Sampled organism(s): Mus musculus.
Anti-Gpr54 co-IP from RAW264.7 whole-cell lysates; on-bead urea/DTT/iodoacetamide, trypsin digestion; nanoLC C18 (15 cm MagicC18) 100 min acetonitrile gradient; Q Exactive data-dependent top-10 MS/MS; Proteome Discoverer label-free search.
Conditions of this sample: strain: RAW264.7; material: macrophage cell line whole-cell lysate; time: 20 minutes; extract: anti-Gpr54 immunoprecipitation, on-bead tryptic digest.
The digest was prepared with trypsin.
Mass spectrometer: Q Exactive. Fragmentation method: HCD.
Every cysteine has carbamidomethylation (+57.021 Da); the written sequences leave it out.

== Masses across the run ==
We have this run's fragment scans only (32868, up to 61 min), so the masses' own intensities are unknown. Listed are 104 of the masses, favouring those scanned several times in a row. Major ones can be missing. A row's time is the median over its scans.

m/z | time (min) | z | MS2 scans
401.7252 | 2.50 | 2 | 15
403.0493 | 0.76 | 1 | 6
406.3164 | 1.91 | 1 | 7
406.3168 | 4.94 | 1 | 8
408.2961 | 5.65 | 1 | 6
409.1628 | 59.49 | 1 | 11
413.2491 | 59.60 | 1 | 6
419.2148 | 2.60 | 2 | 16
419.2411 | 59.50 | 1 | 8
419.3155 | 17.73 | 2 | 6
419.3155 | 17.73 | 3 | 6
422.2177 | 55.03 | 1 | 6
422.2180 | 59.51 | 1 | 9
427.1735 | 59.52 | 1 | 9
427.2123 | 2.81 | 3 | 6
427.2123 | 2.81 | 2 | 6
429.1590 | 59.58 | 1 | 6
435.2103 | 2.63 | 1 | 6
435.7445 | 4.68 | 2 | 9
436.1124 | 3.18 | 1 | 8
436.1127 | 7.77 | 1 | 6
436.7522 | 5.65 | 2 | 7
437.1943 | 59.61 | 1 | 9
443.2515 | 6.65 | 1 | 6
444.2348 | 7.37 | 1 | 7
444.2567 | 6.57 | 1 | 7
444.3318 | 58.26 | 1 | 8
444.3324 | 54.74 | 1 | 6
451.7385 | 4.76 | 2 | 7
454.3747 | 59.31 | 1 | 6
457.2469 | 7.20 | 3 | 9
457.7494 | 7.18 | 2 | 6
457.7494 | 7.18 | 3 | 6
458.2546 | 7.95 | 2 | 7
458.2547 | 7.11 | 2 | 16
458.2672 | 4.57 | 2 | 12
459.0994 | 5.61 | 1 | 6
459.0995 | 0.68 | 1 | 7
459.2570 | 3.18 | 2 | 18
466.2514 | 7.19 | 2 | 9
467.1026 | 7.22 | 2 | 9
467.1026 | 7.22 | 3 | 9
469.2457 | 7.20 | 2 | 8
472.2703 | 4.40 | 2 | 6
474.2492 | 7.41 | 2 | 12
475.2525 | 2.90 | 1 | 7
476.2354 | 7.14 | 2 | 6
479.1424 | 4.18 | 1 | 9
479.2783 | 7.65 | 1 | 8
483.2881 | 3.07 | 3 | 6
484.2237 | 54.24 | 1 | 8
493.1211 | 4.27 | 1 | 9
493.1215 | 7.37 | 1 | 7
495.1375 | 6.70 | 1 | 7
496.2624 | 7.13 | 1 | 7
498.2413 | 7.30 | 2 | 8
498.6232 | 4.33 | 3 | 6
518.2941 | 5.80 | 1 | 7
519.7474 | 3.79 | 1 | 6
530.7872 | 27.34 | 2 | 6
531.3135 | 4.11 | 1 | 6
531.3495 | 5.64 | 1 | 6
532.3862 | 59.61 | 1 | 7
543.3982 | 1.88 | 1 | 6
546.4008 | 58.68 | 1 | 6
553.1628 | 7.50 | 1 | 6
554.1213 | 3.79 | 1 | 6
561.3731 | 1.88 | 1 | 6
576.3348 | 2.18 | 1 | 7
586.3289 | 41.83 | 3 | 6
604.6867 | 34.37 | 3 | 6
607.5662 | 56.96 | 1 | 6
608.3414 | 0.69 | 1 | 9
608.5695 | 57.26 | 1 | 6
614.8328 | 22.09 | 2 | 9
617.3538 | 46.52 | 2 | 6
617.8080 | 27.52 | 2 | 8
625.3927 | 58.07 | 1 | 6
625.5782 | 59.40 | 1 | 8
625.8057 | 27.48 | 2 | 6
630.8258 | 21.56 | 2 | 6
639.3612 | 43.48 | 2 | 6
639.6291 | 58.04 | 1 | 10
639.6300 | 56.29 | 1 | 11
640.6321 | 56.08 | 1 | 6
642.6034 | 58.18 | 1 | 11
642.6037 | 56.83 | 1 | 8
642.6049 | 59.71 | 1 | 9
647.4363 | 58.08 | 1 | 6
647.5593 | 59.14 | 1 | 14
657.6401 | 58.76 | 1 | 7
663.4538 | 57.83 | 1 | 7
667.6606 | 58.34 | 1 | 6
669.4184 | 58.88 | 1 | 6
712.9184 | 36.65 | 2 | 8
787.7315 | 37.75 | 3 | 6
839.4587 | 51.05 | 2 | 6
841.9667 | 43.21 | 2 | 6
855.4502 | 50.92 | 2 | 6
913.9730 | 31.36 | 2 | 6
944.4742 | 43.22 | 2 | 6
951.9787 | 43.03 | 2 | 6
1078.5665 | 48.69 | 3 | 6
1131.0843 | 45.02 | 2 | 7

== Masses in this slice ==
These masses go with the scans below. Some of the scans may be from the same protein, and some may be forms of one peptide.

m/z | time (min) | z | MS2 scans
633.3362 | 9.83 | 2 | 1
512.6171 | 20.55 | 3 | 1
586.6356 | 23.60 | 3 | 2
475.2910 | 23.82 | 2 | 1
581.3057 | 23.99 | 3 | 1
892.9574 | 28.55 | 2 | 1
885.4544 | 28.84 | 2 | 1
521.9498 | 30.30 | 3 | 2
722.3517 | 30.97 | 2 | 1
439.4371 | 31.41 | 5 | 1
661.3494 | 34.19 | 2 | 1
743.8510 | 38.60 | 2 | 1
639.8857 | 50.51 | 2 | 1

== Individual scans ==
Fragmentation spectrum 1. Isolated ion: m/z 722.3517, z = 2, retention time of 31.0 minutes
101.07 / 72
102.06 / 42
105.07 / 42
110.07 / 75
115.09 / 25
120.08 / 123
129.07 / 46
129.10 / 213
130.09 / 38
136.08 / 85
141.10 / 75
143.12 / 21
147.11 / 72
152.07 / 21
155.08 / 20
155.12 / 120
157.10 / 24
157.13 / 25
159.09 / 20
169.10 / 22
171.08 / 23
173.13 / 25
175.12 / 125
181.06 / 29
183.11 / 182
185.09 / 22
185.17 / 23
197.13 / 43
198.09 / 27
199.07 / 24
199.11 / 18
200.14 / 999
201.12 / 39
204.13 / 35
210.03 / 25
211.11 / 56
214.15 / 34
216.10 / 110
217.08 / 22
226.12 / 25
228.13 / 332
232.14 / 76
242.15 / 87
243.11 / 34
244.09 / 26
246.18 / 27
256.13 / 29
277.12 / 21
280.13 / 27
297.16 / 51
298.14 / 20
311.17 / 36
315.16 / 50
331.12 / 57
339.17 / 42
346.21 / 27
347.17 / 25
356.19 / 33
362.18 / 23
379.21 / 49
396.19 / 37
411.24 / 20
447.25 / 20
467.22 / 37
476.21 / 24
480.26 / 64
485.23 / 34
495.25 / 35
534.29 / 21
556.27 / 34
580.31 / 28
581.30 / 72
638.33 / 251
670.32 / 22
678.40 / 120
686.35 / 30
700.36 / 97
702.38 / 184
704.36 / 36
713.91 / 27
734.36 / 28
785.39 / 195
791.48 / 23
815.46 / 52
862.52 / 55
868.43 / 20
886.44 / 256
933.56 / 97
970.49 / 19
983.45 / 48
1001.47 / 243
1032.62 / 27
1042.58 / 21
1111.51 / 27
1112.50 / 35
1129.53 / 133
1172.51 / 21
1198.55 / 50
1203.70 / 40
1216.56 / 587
Best candidate: NISQDTFGTTFGR (confidence 99%)
From: Ribosome production factor 2 homolog (Rpf2, Q9JJ80)
Fragment assignments: 101.07 is imm. Q | 120.08 is imm. F | 173.13 is int IS-CO | 175.12 is y1 | 183.11 is int IS-H2O | 198.09 is int SQ-H2O | 199.07 is int DT-H2O | 200.14 is a2 | 201.12 is int IS | 211.11 is b2-NH3 | 216.10 is int SQ | 217.08 is int DT | 228.13 is b2 | 232.14 is y2 | 244.09 is int QD | 297.16 is b3-H2O | 298.14 is b3-NH3 | 315.16 is b3 | 331.12 is int SQD | 362.18 is y3-NH3 | 379.21 is y3 | 480.26 is y4 | 581.30 is y5 | 638.33 is y6 | 785.39 is y7 | 868.43 is y8-H2O | 886.44 is y8 | 983.45 is y9-H2O | 1001.47 is y9 | 1111.51 is y10-H2O | 1112.50 is y10-NH3 | 1129.53 is y10 | 1198.55 is y11-H2O | 1216.56 is y11

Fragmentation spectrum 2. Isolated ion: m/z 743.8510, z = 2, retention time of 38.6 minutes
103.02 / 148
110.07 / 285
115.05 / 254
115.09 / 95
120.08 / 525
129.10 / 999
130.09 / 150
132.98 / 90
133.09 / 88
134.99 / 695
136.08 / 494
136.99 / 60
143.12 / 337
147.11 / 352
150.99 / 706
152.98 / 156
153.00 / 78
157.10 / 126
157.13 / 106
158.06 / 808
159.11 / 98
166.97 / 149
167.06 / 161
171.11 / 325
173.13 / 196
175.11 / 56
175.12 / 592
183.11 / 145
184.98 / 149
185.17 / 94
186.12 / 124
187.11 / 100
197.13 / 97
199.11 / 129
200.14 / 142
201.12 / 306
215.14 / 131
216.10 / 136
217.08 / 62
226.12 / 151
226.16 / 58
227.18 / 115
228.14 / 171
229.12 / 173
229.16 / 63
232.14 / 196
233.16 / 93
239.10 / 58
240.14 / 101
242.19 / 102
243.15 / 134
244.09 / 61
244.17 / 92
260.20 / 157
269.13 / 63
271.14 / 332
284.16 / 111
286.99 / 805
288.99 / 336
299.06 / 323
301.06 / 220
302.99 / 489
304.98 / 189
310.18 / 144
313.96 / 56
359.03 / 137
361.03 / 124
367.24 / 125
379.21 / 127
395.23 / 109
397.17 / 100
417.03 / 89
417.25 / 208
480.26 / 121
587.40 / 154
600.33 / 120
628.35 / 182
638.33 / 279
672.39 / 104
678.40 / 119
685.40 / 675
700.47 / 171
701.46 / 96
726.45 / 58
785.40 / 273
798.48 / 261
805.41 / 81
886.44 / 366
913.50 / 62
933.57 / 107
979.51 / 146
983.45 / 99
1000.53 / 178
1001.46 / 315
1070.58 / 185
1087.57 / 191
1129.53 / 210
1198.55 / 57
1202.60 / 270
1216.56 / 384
Against scan 1, this peptide measures about 43.00 Da heavier. The peaks in common include scan 1's y3, y4, y6, y7, y8, y9, y10 and y11. Shifted by that mass: that scan's b2 to 271.14.
Best candidate: (+43.01)-NISQDTFGTTFGR (confidence 90%)
From: Ribosome production factor 2 homolog (Rpf2, Q9JJ80)
Fragment assignments: 120.08 is imm. F | 158.06 is b1 | 175.12 is y1 | 232.14 is y2 | 243.15 is a2 | 271.14 is b2 | 379.21 is y3 | 480.26 is y4 | 638.33 is y6 | 785.40 is y7 | 886.44 is y8 | 983.45 is y9-H2O | 1001.46 is y9 | 1129.53 is y10 | 1198.55 is y11-H2O | 1216.56 is y11

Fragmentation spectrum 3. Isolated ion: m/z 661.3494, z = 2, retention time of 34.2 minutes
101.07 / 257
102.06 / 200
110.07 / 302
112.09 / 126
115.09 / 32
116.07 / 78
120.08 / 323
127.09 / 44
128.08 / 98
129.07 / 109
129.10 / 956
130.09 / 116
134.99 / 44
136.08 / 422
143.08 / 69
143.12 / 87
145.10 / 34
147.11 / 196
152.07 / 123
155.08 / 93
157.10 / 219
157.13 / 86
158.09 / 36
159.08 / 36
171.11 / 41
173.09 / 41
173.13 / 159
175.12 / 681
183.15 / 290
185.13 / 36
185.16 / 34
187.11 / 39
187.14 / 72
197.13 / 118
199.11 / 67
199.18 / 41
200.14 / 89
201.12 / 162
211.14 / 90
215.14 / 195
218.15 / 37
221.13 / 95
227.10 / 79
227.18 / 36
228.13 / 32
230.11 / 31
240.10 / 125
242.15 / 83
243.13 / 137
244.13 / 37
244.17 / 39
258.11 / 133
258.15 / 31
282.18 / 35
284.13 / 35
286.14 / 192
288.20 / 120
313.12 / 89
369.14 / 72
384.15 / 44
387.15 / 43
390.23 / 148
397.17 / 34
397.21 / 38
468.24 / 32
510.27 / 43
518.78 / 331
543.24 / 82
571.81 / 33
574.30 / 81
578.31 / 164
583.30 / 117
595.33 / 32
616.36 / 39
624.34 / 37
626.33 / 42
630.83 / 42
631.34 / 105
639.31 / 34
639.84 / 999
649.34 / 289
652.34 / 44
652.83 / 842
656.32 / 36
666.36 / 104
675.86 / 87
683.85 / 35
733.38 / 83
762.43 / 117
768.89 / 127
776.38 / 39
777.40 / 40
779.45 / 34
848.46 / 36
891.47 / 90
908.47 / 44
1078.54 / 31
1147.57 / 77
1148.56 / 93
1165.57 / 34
Best candidate: (+43.01)-LEQEIATYRR (confidence 85%); or anything else (confidence 15%)
From: Keratin, type I cytoskeletal 14 (KRT14, P02533, Homo sapiens) (or a close relative), a common contaminant
Fragment assignments: 101.07 is imm. Q | 102.06 is imm. E | 112.09 is imm. R-NH3 | 129.10 is a1 | 136.08 is imm. Y | 145.10 is int AT-CO | 155.08 is int AT-H2O | 157.10 is b1 | 157.13 is int IA-CO | 158.09 is y1-NH3 | 173.09 is int AT | 175.12 is y1 | 185.13 is int IA | 215.14 is int EI-CO | 230.11 is int EQ-CO | 240.10 is int EQ-H2O | 243.13 is int EI | 258.11 is int EQ | 258.15 is a2 | 286.14 is b2 | 369.14 is int EQE-H2O | 387.15 is int EQE | 390.23 is y6²⁺ | 397.17 is b3-NH3 | 510.27 is y8-NH3²⁺ | 518.78 is y8²⁺ | 543.24 is b4 | 574.30 is b9²⁺ | 578.31 is y4-NH3 | 583.30 is y9²⁺ | 595.33 is y4 | 649.34 is y5-NH3 | 652.34 is p-H2O²⁺ | 652.83 is p-NH3²⁺ | 656.32 is b5 | 666.36 is y5 | 762.43 is y6-NH3 | 779.45 is y6 | 891.47 is y7-NH3 | 1147.57 is b9 | 1148.56 is y9-NH3 | 1165.57 is y9

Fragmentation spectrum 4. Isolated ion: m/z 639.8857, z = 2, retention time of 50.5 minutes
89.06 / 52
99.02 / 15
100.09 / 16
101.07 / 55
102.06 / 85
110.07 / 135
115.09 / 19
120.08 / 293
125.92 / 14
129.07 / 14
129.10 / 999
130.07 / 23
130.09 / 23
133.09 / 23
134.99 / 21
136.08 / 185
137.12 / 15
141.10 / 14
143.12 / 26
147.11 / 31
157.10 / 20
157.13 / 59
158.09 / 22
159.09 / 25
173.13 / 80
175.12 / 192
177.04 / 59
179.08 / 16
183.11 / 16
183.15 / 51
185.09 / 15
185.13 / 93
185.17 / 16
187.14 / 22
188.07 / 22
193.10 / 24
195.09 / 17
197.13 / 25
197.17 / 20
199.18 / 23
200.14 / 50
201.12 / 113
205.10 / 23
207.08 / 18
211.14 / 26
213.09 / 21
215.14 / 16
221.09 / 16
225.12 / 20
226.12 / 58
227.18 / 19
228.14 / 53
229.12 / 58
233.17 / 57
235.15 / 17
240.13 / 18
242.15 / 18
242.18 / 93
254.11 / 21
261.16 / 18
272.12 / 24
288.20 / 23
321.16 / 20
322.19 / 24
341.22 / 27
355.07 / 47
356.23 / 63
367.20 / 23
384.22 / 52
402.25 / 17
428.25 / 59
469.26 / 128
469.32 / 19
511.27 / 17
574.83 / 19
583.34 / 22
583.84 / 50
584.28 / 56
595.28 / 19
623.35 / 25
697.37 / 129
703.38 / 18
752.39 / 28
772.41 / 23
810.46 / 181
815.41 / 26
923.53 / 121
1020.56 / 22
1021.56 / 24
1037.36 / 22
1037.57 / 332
Best candidate: LKNLLIDFFR (confidence 99%)
From: Ribosome production factor 2 homolog (Rpf2, Q9JJ80)
Fragment assignments: 120.08 is imm. F | 158.09 is y1-NH3 | 175.12 is y1 | 242.18 is b2 | 322.19 is y2 | 341.22 is int NLL | 356.23 is b3 | 469.26 is y3 | 469.32 is b4 | 574.83 is y9-NH3²⁺ | 583.34 is y9²⁺ | 584.28 is y4 | 697.37 is y5 | 810.46 is y6 | 923.53 is y7 | 1020.56 is y8-NH3 | 1037.57 is y8

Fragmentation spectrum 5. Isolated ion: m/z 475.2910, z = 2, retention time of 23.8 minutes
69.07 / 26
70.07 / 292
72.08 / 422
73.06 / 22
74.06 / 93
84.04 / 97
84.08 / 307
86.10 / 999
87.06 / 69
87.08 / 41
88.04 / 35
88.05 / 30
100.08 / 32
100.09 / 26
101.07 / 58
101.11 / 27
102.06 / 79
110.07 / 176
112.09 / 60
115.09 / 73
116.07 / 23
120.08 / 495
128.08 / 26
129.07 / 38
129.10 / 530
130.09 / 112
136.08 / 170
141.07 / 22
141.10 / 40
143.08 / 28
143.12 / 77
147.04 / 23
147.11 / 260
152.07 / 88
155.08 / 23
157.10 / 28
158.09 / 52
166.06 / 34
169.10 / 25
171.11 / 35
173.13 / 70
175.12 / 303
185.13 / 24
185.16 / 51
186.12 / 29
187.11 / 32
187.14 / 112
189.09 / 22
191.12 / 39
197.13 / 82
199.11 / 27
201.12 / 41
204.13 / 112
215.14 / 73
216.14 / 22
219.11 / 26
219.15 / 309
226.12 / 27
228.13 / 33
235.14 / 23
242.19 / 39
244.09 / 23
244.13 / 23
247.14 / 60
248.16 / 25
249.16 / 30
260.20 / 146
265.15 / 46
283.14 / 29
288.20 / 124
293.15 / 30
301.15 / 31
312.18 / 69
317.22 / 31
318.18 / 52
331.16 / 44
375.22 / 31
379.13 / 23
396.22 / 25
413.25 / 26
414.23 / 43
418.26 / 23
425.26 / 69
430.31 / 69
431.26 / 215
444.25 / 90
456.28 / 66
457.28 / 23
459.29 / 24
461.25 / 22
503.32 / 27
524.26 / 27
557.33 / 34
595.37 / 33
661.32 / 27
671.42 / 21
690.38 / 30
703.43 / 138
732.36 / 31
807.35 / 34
Best candidate: FVSLKDIK (confidence 95%)
From: Ribosome production factor 2 homolog (Rpf2, Q9JJ80)
Fragment assignments: 72.08 is imm. V | 84.08 is imm. K-NH3 | 86.10 is imm. L/I | 88.04 is imm. D | 101.11 is imm. K | 120.08 is imm. F | 129.10 is y1-H2O | 130.09 is y1-NH3 | 147.11 is y1 | 219.15 is a2 | 242.19 is y2-H2O | 247.14 is b2 | 260.20 is y2 | 375.22 is y3 | 444.25 is int SLKD | 503.32 is y4 | 690.38 is b6 | 703.43 is y6

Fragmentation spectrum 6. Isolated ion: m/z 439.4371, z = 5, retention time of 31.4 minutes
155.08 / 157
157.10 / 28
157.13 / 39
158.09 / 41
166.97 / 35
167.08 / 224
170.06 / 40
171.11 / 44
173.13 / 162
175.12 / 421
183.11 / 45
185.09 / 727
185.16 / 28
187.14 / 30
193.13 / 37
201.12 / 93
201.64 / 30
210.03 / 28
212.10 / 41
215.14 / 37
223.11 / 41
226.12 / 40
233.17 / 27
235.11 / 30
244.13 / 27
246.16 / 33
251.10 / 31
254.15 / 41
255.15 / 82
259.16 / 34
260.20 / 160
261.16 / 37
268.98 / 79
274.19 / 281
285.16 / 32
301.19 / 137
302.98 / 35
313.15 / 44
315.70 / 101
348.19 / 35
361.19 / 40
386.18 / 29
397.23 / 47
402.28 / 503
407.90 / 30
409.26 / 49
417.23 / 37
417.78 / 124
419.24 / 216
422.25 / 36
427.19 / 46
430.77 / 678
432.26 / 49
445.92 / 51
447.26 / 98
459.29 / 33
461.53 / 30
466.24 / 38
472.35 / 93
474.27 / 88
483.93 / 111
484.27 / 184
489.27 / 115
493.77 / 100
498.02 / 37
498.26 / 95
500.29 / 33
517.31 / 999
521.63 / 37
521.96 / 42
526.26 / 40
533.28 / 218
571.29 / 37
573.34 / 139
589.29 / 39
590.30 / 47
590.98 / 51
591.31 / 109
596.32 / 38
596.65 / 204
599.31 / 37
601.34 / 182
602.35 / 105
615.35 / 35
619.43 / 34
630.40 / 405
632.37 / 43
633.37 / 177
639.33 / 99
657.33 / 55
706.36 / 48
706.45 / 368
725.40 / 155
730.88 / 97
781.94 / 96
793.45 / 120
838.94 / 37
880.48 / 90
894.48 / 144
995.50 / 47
Best candidate: (+43.01)-ITMQNLNDRLASYLDKVR (confidence 40%); or (+43.01)-LTMQNLNDRLASYLDKVR (confidence 40%); or anything else (confidence 20%)
Leucine and isoleucine cannot be told apart here.
From: Keratin, type I cytoskeletal 19 (Krt19, P19001) (or a close relative)
Fragment assignments (first sequence): 157.10 is b1 | 158.09 is y1-NH3 | 175.12 is y1 | 193.13 is y3-NH3²⁺ | 201.64 is y3²⁺ | 259.16 is y4²⁺ | 274.19 is y2 | 315.70 is y5²⁺ | 361.19 is a3 | 386.18 is int NDR | 397.23 is y6²⁺ | 402.28 is y3 | 445.92 is y11³⁺ | 483.93 is y12³⁺ | 484.27 is y12³⁺ isotope | 500.29 is y4-NH3 | 517.31 is y4 | 521.63 is y13³⁺ | 521.96 is y13³⁺ isotope | 602.35 is y10-NH3²⁺ | 630.40 is y5 | 657.33 is b11²⁺ | 725.40 is y12²⁺ | 781.94 is y13²⁺ | 793.45 is y6 | 880.48 is y7 | 894.48 is y15-NH3²⁺

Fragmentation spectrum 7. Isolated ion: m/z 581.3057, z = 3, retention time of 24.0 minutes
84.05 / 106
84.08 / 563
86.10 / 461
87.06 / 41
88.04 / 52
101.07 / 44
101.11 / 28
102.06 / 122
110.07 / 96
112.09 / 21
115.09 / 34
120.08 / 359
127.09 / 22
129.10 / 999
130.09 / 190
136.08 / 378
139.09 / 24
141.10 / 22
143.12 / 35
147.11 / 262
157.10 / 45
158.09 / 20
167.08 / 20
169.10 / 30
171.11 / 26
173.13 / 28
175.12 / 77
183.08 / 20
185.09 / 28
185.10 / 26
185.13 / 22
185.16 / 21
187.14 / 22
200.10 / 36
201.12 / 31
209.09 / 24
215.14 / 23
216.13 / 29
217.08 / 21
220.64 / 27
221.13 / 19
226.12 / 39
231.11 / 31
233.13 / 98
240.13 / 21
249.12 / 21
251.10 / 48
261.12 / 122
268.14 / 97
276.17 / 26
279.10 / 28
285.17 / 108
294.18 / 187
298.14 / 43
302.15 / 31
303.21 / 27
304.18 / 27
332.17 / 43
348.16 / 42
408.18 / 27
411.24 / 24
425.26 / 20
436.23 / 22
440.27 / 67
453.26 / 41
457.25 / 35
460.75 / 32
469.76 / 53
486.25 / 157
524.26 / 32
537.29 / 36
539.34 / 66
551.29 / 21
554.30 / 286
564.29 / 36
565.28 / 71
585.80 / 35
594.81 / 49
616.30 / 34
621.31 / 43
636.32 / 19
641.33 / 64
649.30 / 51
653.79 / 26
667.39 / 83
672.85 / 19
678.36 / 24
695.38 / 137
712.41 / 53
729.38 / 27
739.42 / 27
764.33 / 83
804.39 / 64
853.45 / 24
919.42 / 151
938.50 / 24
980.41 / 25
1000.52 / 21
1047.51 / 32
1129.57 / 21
Best candidate: QRPAEIKDYSPYFK (confidence 99%)
From: Keratin, type I cytoskeletal 14 (KRT14, P02533, Homo sapiens) (or a close relative), a common contaminant
Fragment assignments: 84.05 is imm. E-H2O | 84.08 is imm. K-NH3 | 86.10 is imm. L/I | 88.04 is imm. D | 101.07 is a1 | 101.11 is imm. K | 102.06 is imm. E | 112.09 is imm. R-NH3 | 120.08 is imm. F | 129.10 is y1-H2O | 130.09 is y1-NH3 | 136.08 is imm. Y | 141.10 is int PA-CO | 147.11 is y1 | 169.10 is int PA | 233.13 is int PY-CO | 251.10 is int YS | 261.12 is int PY | 268.14 is b2-NH3 | 276.17 is y2-H2O | 279.10 is int DY | 285.17 is b2 | 294.18 is y2 | 298.14 is int PAE | 348.16 is int YSP | 425.26 is a4 | 436.23 is b4-NH3 | 453.26 is b4 | 457.25 is y3 | 460.75 is b8-H2O²⁺ | 469.76 is b8²⁺ | 524.26 is y8²⁺ | 551.29 is b9²⁺ | 554.30 is y4 | 564.29 is b5-H2O | 565.28 is b5-NH3 | 585.80 is b10-H2O²⁺ | 594.81 is b10²⁺ | 636.32 is y10-H2O²⁺ | 641.33 is y5 | 667.39 is a6 | 678.36 is b6-NH3 | 695.38 is b6 | 804.39 is y6 | 919.42 is y7 | 938.50 is b8 | 1047.51 is y8

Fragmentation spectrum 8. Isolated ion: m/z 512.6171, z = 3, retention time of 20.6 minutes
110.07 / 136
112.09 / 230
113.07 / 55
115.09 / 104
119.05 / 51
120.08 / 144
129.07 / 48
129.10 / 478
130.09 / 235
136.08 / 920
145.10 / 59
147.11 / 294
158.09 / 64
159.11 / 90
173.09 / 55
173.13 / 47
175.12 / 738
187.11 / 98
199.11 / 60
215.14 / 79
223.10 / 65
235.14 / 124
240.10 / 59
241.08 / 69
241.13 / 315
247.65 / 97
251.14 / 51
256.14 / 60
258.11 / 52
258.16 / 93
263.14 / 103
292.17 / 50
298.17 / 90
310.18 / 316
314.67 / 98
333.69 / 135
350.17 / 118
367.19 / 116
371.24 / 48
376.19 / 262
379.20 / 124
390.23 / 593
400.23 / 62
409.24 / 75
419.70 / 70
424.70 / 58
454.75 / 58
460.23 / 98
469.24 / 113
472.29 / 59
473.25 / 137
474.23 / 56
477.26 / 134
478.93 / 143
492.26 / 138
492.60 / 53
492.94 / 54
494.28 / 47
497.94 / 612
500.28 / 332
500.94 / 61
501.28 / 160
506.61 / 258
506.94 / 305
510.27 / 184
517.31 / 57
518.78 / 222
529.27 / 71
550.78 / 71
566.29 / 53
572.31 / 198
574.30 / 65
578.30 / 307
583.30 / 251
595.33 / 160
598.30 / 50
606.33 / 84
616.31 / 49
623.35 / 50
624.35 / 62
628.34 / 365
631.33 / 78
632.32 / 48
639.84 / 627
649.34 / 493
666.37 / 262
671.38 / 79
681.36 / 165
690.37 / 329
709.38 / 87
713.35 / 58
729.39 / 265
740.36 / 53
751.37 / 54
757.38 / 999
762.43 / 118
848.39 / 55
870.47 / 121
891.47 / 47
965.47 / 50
Against scan 3, this peptide measures about 214.15 Da heavier. The peaks in common include that scan's y1, y4, y5, y6²⁺, y8²⁺ and y9²⁺. Shifted by that mass, divided by the ion's charge: that scan's b1 to 371.24 (b3 here), b2 to 500.28 (b4 here), b4 to 757.38 (b6 here), b5 to 870.47 (b7 here), b9²⁺ to 681.36 (b11²⁺ here).
Best candidate: TRLEQEIATYRR (confidence 99%)
From: Keratin, type I cytoskeletal 14 (KRT14, P02533, Homo sapiens) (or a close relative), a common contaminant
Fragment assignments: 112.09 is imm. R-NH3 | 136.08 is imm. Y | 145.10 is int AT-CO | 158.09 is y1-NH3 | 173.09 is int AT | 175.12 is y1 | 240.10 is int EQ-H2O | 241.13 is b2-NH3 | 247.65 is y3²⁺ | 258.11 is int EQ | 258.16 is b2 | 298.17 is y4²⁺ | 314.67 is b5²⁺ | 333.69 is y5²⁺ | 371.24 is b3 | 379.20 is b6²⁺ | 390.23 is y6²⁺ | 454.75 is y7²⁺ | 477.26 is y3-NH3 | 478.93 is y11³⁺ | 494.28 is y3 | 500.28 is b4 | 506.61 is p-H2O³⁺ | 506.94 is p-NH3³⁺ | 510.27 is y8-NH3²⁺ | 518.78 is y8²⁺ | 574.30 is y9-H2O²⁺ | 578.30 is y4-NH3 | 583.30 is y9²⁺ | 595.33 is y4 | 628.34 is b5 | 631.33 is y10-NH3²⁺ | 639.84 is y10²⁺ | 649.34 is y5-NH3 | 666.37 is y5 | 681.36 is b11²⁺ | 709.38 is y11-NH3²⁺ | 729.39 is a6 | 740.36 is b6-NH3 | 757.38 is b6 | 762.43 is y6-NH3 | 870.47 is b7 | 891.47 is y7-NH3

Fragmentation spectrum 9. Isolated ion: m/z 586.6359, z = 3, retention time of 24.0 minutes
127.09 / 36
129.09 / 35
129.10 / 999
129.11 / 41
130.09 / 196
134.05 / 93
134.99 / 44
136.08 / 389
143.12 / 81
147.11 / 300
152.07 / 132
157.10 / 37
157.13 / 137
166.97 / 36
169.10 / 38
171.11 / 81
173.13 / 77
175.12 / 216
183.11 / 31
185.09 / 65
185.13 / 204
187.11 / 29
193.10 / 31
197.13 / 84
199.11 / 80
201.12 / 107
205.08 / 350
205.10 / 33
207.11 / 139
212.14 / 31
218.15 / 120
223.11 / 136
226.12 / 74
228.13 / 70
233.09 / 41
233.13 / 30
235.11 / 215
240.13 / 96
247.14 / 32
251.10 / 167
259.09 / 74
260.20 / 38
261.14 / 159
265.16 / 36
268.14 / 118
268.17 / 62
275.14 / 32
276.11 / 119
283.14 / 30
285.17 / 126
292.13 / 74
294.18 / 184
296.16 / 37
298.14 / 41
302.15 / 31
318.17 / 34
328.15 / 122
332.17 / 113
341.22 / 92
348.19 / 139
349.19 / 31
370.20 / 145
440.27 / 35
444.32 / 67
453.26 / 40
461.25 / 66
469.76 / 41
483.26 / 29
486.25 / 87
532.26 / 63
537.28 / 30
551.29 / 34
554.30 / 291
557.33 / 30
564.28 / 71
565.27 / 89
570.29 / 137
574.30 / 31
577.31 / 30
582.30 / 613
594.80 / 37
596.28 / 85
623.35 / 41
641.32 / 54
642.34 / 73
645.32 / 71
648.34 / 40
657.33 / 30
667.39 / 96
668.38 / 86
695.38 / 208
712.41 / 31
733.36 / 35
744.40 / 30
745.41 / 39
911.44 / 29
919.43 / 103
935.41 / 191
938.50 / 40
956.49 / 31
Relative to scan 7, the neutral mass is about 15.99 Da heavier. The peaks in common include scan 7's b4, b6, b8, b8²⁺, b9²⁺, b10²⁺, y1 and y2. Shifted by that mass, divided by the ion's charge: that scan's y4 to 570.29, y5 to 657.33, y7 to 935.41, y8²⁺ to 532.26.
Best candidate: QRPAEIKDYSP(+15.99)YFK (confidence 75%); or anything else (confidence 25%)
From: Keratin, type I cytoskeletal 14 (KRT14, P02533, Homo sapiens) (or a close relative), a common contaminant, if the peptide is right
Fragment assignments: 129.10 is y1-H2O | 129.11 is imm. R | 130.09 is y1-NH3 | 136.08 is imm. Y | 147.11 is y1 | 268.14 is b2-NH3 | 283.14 is b5-NH3²⁺ | 285.17 is b2 | 294.18 is y2 | 298.14 is int PAE | 348.19 is b6²⁺ | 453.26 is b4 | 461.25 is b8-NH3²⁺ | 469.76 is b8²⁺ | 532.26 is y8²⁺ | 551.29 is b9²⁺ | 554.30 is a5 | 564.28 is b5-H2O | 565.27 is b5-NH3 | 570.29 is y4 | 582.30 is b5 | 594.80 is b10²⁺ | 657.33 is y5 | 695.38 is b6 | 935.41 is y7 | 938.50 is b8

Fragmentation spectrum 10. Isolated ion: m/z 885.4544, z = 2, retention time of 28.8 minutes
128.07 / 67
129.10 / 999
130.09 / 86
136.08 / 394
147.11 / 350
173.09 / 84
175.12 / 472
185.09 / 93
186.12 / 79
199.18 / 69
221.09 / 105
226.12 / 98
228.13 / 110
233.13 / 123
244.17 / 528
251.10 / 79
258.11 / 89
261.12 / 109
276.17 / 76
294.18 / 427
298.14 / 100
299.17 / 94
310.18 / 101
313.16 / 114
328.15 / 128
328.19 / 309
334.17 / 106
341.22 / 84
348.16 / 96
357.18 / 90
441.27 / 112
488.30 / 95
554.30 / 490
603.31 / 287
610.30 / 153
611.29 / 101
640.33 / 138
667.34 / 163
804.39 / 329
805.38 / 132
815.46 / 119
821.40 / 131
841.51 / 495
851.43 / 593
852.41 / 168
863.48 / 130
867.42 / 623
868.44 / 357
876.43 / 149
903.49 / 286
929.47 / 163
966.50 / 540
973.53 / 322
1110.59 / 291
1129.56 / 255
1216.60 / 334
Compared with scan 7, the neutral mass is about 28.00 Da heavier. The peaks in common include scan 7's y1, y2, y4 and y6. Shifted by that mass: scan 7's b2 to 313.16, b8 to 966.50.
Best candidate: (+27.99)-QRPAEIKDYSPYFK (confidence 80%); or anything else (confidence 20%)
From: Keratin, type I cytoskeletal 14 (KRT14, P02533, Homo sapiens) (or a close relative), a common contaminant, if the peptide is right
Fragment assignments: 129.10 is y1-H2O | 130.09 is y1-NH3 | 136.08 is imm. Y | 147.11 is y1 | 276.17 is y2-H2O | 294.18 is y2 | 298.14 is int PAE | 313.16 is b2 | 348.16 is int YSP | 554.30 is y4 | 610.30 is b5 | 804.39 is y6 | 876.43 is p-H2O²⁺ | 966.50 is b8 | 1129.56 is b9 | 1216.60 is b10

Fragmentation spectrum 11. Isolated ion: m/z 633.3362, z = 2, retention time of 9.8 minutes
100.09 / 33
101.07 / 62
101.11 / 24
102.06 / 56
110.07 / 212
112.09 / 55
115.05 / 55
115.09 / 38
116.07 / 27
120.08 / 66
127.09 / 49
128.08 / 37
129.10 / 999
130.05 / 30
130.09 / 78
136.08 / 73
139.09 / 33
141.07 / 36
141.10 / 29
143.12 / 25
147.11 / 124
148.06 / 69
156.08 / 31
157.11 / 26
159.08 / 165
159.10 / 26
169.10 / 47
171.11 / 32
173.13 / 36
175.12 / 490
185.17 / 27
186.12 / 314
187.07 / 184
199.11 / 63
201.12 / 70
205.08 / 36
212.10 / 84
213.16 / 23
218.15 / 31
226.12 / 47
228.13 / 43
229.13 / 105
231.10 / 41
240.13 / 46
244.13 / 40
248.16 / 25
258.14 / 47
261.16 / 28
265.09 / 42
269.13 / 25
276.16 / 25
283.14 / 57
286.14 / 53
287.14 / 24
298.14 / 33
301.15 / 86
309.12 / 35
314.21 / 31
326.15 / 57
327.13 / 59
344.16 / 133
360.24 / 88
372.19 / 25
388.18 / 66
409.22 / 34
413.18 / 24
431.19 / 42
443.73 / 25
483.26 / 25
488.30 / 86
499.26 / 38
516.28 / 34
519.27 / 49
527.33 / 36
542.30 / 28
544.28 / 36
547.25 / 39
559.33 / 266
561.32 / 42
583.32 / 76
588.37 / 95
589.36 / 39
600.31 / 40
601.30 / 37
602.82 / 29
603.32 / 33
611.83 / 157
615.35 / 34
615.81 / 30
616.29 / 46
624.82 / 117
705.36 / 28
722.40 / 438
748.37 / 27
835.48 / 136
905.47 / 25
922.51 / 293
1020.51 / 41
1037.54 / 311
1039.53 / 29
Best candidate: (+43.01)-GKDSLYAQGKR (confidence 85%); or anything else (confidence 15%)
From: Large ribosomal subunit protein eL42 (Rpl36a, P83882)
Fragment assignments: 101.07 is imm. Q | 101.11 is imm. K | 112.09 is imm. R-NH3 | 136.08 is imm. Y | 157.11 is y1-H2O | 175.12 is y1 | 212.10 is b2-NH3 | 229.13 is b2 | 326.15 is b3-H2O | 327.13 is b3-NH3 | 344.16 is b3 | 360.24 is y3 | 413.18 is b4-H2O | 431.19 is b4 | 488.30 is y4 | 519.27 is y9²⁺ | 559.33 is y5 | 583.32 is y10²⁺ | 624.82 is p-NH3²⁺ | 705.36 is y6-NH3 | 722.40 is y6 | 835.48 is y7 | 922.51 is y8 | 1020.51 is y9-NH3 | 1037.54 is y9

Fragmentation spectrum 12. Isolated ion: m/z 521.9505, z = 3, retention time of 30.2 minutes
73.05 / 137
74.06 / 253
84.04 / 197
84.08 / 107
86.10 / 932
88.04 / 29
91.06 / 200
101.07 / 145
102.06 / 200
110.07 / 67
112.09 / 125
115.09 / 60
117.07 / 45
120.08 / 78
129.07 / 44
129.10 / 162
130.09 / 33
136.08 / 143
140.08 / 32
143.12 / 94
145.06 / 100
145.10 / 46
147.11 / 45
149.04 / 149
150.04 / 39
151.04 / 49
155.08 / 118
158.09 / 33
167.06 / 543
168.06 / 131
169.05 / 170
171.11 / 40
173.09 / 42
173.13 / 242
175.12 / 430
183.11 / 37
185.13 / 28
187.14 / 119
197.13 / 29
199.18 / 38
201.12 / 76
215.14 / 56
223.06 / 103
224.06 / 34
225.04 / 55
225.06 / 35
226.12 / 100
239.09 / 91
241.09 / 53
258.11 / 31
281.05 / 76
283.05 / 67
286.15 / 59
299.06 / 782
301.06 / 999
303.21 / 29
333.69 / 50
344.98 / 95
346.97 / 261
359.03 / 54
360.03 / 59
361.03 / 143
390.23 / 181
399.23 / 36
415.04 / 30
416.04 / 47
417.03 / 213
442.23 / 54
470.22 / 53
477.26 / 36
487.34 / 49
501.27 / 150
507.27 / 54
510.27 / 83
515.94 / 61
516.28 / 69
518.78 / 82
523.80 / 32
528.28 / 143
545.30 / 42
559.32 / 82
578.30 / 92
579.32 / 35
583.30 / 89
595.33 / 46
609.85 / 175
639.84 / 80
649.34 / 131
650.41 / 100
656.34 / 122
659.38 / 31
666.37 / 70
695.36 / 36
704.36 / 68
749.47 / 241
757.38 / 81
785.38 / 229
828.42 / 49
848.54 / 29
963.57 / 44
Against scan 8, the neutral mass is about 28.00 Da heavier. Shared peaks include that scan's y1, y4, y5, y5²⁺, y6²⁺, y8²⁺, y9²⁺ and y10²⁺. Moved by the same mass: scan 8's b2 to 286.15, b3 to 399.23, b4 to 528.28, b5 to 656.34, b6 to 785.38.
Best candidate: (+27.99)-TRLEQEIATYRR (confidence 75%); or T(+27.99)RLEQEIATYRR (confidence 5%); or anything else (confidence 20%)
Localization is not certain.
From: Keratin, type I cytoskeletal 14 (KRT14, P02533, Homo sapiens) (or a close relative), a common contaminant, if the peptide is right
Fragment assignments (first sequence): 74.06 is imm. T | 84.04 is imm. E-H2O | 86.10 is imm. L/I | 101.07 is imm. Q | 102.06 is a1 | 112.09 is imm. R-NH3 | 136.08 is imm. Y | 158.09 is y1-NH3 | 175.12 is y1 | 286.15 is b2 | 333.69 is y5²⁺ | 390.23 is y6²⁺ | 399.23 is b3 | 442.23 is int QEIA | 477.26 is y3-NH3 | 510.27 is b4-H2O | 515.94 is p-H2O³⁺ | 516.28 is p-NH3³⁺ | 518.78 is y8²⁺ | 528.28 is b4 | 578.30 is y4-NH3 | 583.30 is y9²⁺ | 595.33 is y4 | 639.84 is y10²⁺ | 649.34 is y5-NH3 | 656.34 is b5 | 666.37 is y5 | 695.36 is b11²⁺ | 757.38 is a6 | 785.38 is b6

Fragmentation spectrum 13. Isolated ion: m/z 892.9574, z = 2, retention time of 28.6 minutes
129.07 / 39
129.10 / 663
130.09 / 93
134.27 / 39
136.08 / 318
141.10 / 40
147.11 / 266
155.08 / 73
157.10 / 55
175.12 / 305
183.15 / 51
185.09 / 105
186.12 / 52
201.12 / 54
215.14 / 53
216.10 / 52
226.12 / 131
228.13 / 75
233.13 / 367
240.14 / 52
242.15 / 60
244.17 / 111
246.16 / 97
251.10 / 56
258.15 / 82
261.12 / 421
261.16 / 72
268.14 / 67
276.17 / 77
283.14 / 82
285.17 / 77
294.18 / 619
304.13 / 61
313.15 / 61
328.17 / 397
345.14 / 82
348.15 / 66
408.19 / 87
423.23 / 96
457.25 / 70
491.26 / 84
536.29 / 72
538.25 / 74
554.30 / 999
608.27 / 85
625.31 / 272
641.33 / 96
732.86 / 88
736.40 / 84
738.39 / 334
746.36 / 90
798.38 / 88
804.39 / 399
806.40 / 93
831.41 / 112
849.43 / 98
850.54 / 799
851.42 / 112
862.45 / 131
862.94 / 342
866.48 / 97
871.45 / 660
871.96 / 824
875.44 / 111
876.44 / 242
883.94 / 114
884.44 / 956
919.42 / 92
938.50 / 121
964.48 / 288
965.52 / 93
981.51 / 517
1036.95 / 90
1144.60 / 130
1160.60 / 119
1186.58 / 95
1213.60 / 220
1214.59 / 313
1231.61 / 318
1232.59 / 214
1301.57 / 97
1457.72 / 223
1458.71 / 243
Against scan 7, the neutral mass is about 43.00 Da heavier. Shared peaks include that scan's y1, y2, y3, y4, y5, y6 and y7. Shifted by that mass, divided by the ion's charge: that scan's b2 to 328.17, b6 to 738.39, b8 to 981.51, b8²⁺ to 491.26.
Best candidate: (+43.01)-QRPAEIKDYSPYFK (confidence 70%); or anything else (confidence 30%)
From: Keratin, type I cytoskeletal 14 (KRT14, P02533, Homo sapiens) (or a close relative), a common contaminant, if the peptide is right
Fragment assignments: 129.10 is y1-H2O | 130.09 is y1-NH3 | 136.08 is imm. Y | 147.11 is y1 | 157.10 is int SP-CO | 185.09 is int SP | 233.13 is int PY-CO | 251.10 is int YS | 261.12 is int PY | 276.17 is y2-H2O | 294.18 is y2 | 328.17 is b2 | 348.15 is int YSP | 408.19 is b3-NH3 | 457.25 is y3 | 491.26 is b8²⁺ | 536.29 is y4-H2O | 554.30 is y4 | 608.27 is b5-NH3 | 625.31 is b5 | 641.33 is y5 | 738.39 is b6 | 746.36 is b12²⁺ | 804.39 is y6 | 866.48 is b7 | 883.94 is p-H2O²⁺ | 884.44 is p-NH3²⁺ | 919.42 is y7 | 964.48 is b8-NH3 | 981.51 is b8 | 1144.60 is b9 | 1160.60 is y9 | 1213.60 is b10-H2O | 1214.59 is b10-NH3 | 1231.61 is b10 | 1457.72 is y12

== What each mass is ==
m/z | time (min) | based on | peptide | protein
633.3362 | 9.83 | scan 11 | (+43.01)-GKDSLYAQGKR | Rpl36a
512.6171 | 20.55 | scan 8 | TRLEQEIATYRR | KRT14 of Homo sapiens (or a close relative), a contaminant
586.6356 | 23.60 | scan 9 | QRPAEIKDYSP(+15.99)YFK (uncertain) | KRT14 of Homo sapiens (or a close relative), a contaminant, if the peptide is right
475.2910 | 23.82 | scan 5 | FVSLKDIK | Rpf2
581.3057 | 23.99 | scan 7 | QRPAEIKDYSPYFK | KRT14 of Homo sapiens (or a close relative), a contaminant
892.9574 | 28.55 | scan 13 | (+43.01)-QRPAEIKDYSPYFK (uncertain) | KRT14 of Homo sapiens (or a close relative), a contaminant, if the peptide is right
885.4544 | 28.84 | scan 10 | (+27.99)-QRPAEIKDYSPYFK (uncertain) | KRT14 of Homo sapiens (or a close relative), a contaminant, if the peptide is right
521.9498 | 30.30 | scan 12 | (+27.99)-TRLEQEIATYRR (uncertain) | KRT14 of Homo sapiens (or a close relative), a contaminant, if the peptide is right
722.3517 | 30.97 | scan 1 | NISQDTFGTTFGR | Rpf2
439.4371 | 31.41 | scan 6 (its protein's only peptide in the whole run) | (+43.01)-ITMQNLNDRLASYLDKVR (I or L uncertain) | Krt19 (or a close relative) (rests on one peptide)
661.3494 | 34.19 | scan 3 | (+43.01)-LEQEIATYRR | KRT14 of Homo sapiens (or a close relative), a contaminant
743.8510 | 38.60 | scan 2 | (+43.01)-NISQDTFGTTFGR | Rpf2
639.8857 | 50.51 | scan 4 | LKNLLIDFFR | Rpf2

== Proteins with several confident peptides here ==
- Scans 1, 2, 4 and 5: 3 peptides of Ribosome production factor 2 homolog (Rpf2, Q9JJ80). These scans cover residues 124-131, 159-168 and 253-265 of its 306 residues.
- Scans 3, 7 and 8: 3 peptides of Keratin, type I cytoskeletal 14 (KRT14, P02533, Homo sapiens), a common contaminant. These scans cover residues 154-167 and 406-417 of its 472 residues. 2 of the peptides could also come from a close relative. Scans 9, 10, 12 and 13 may belong here too.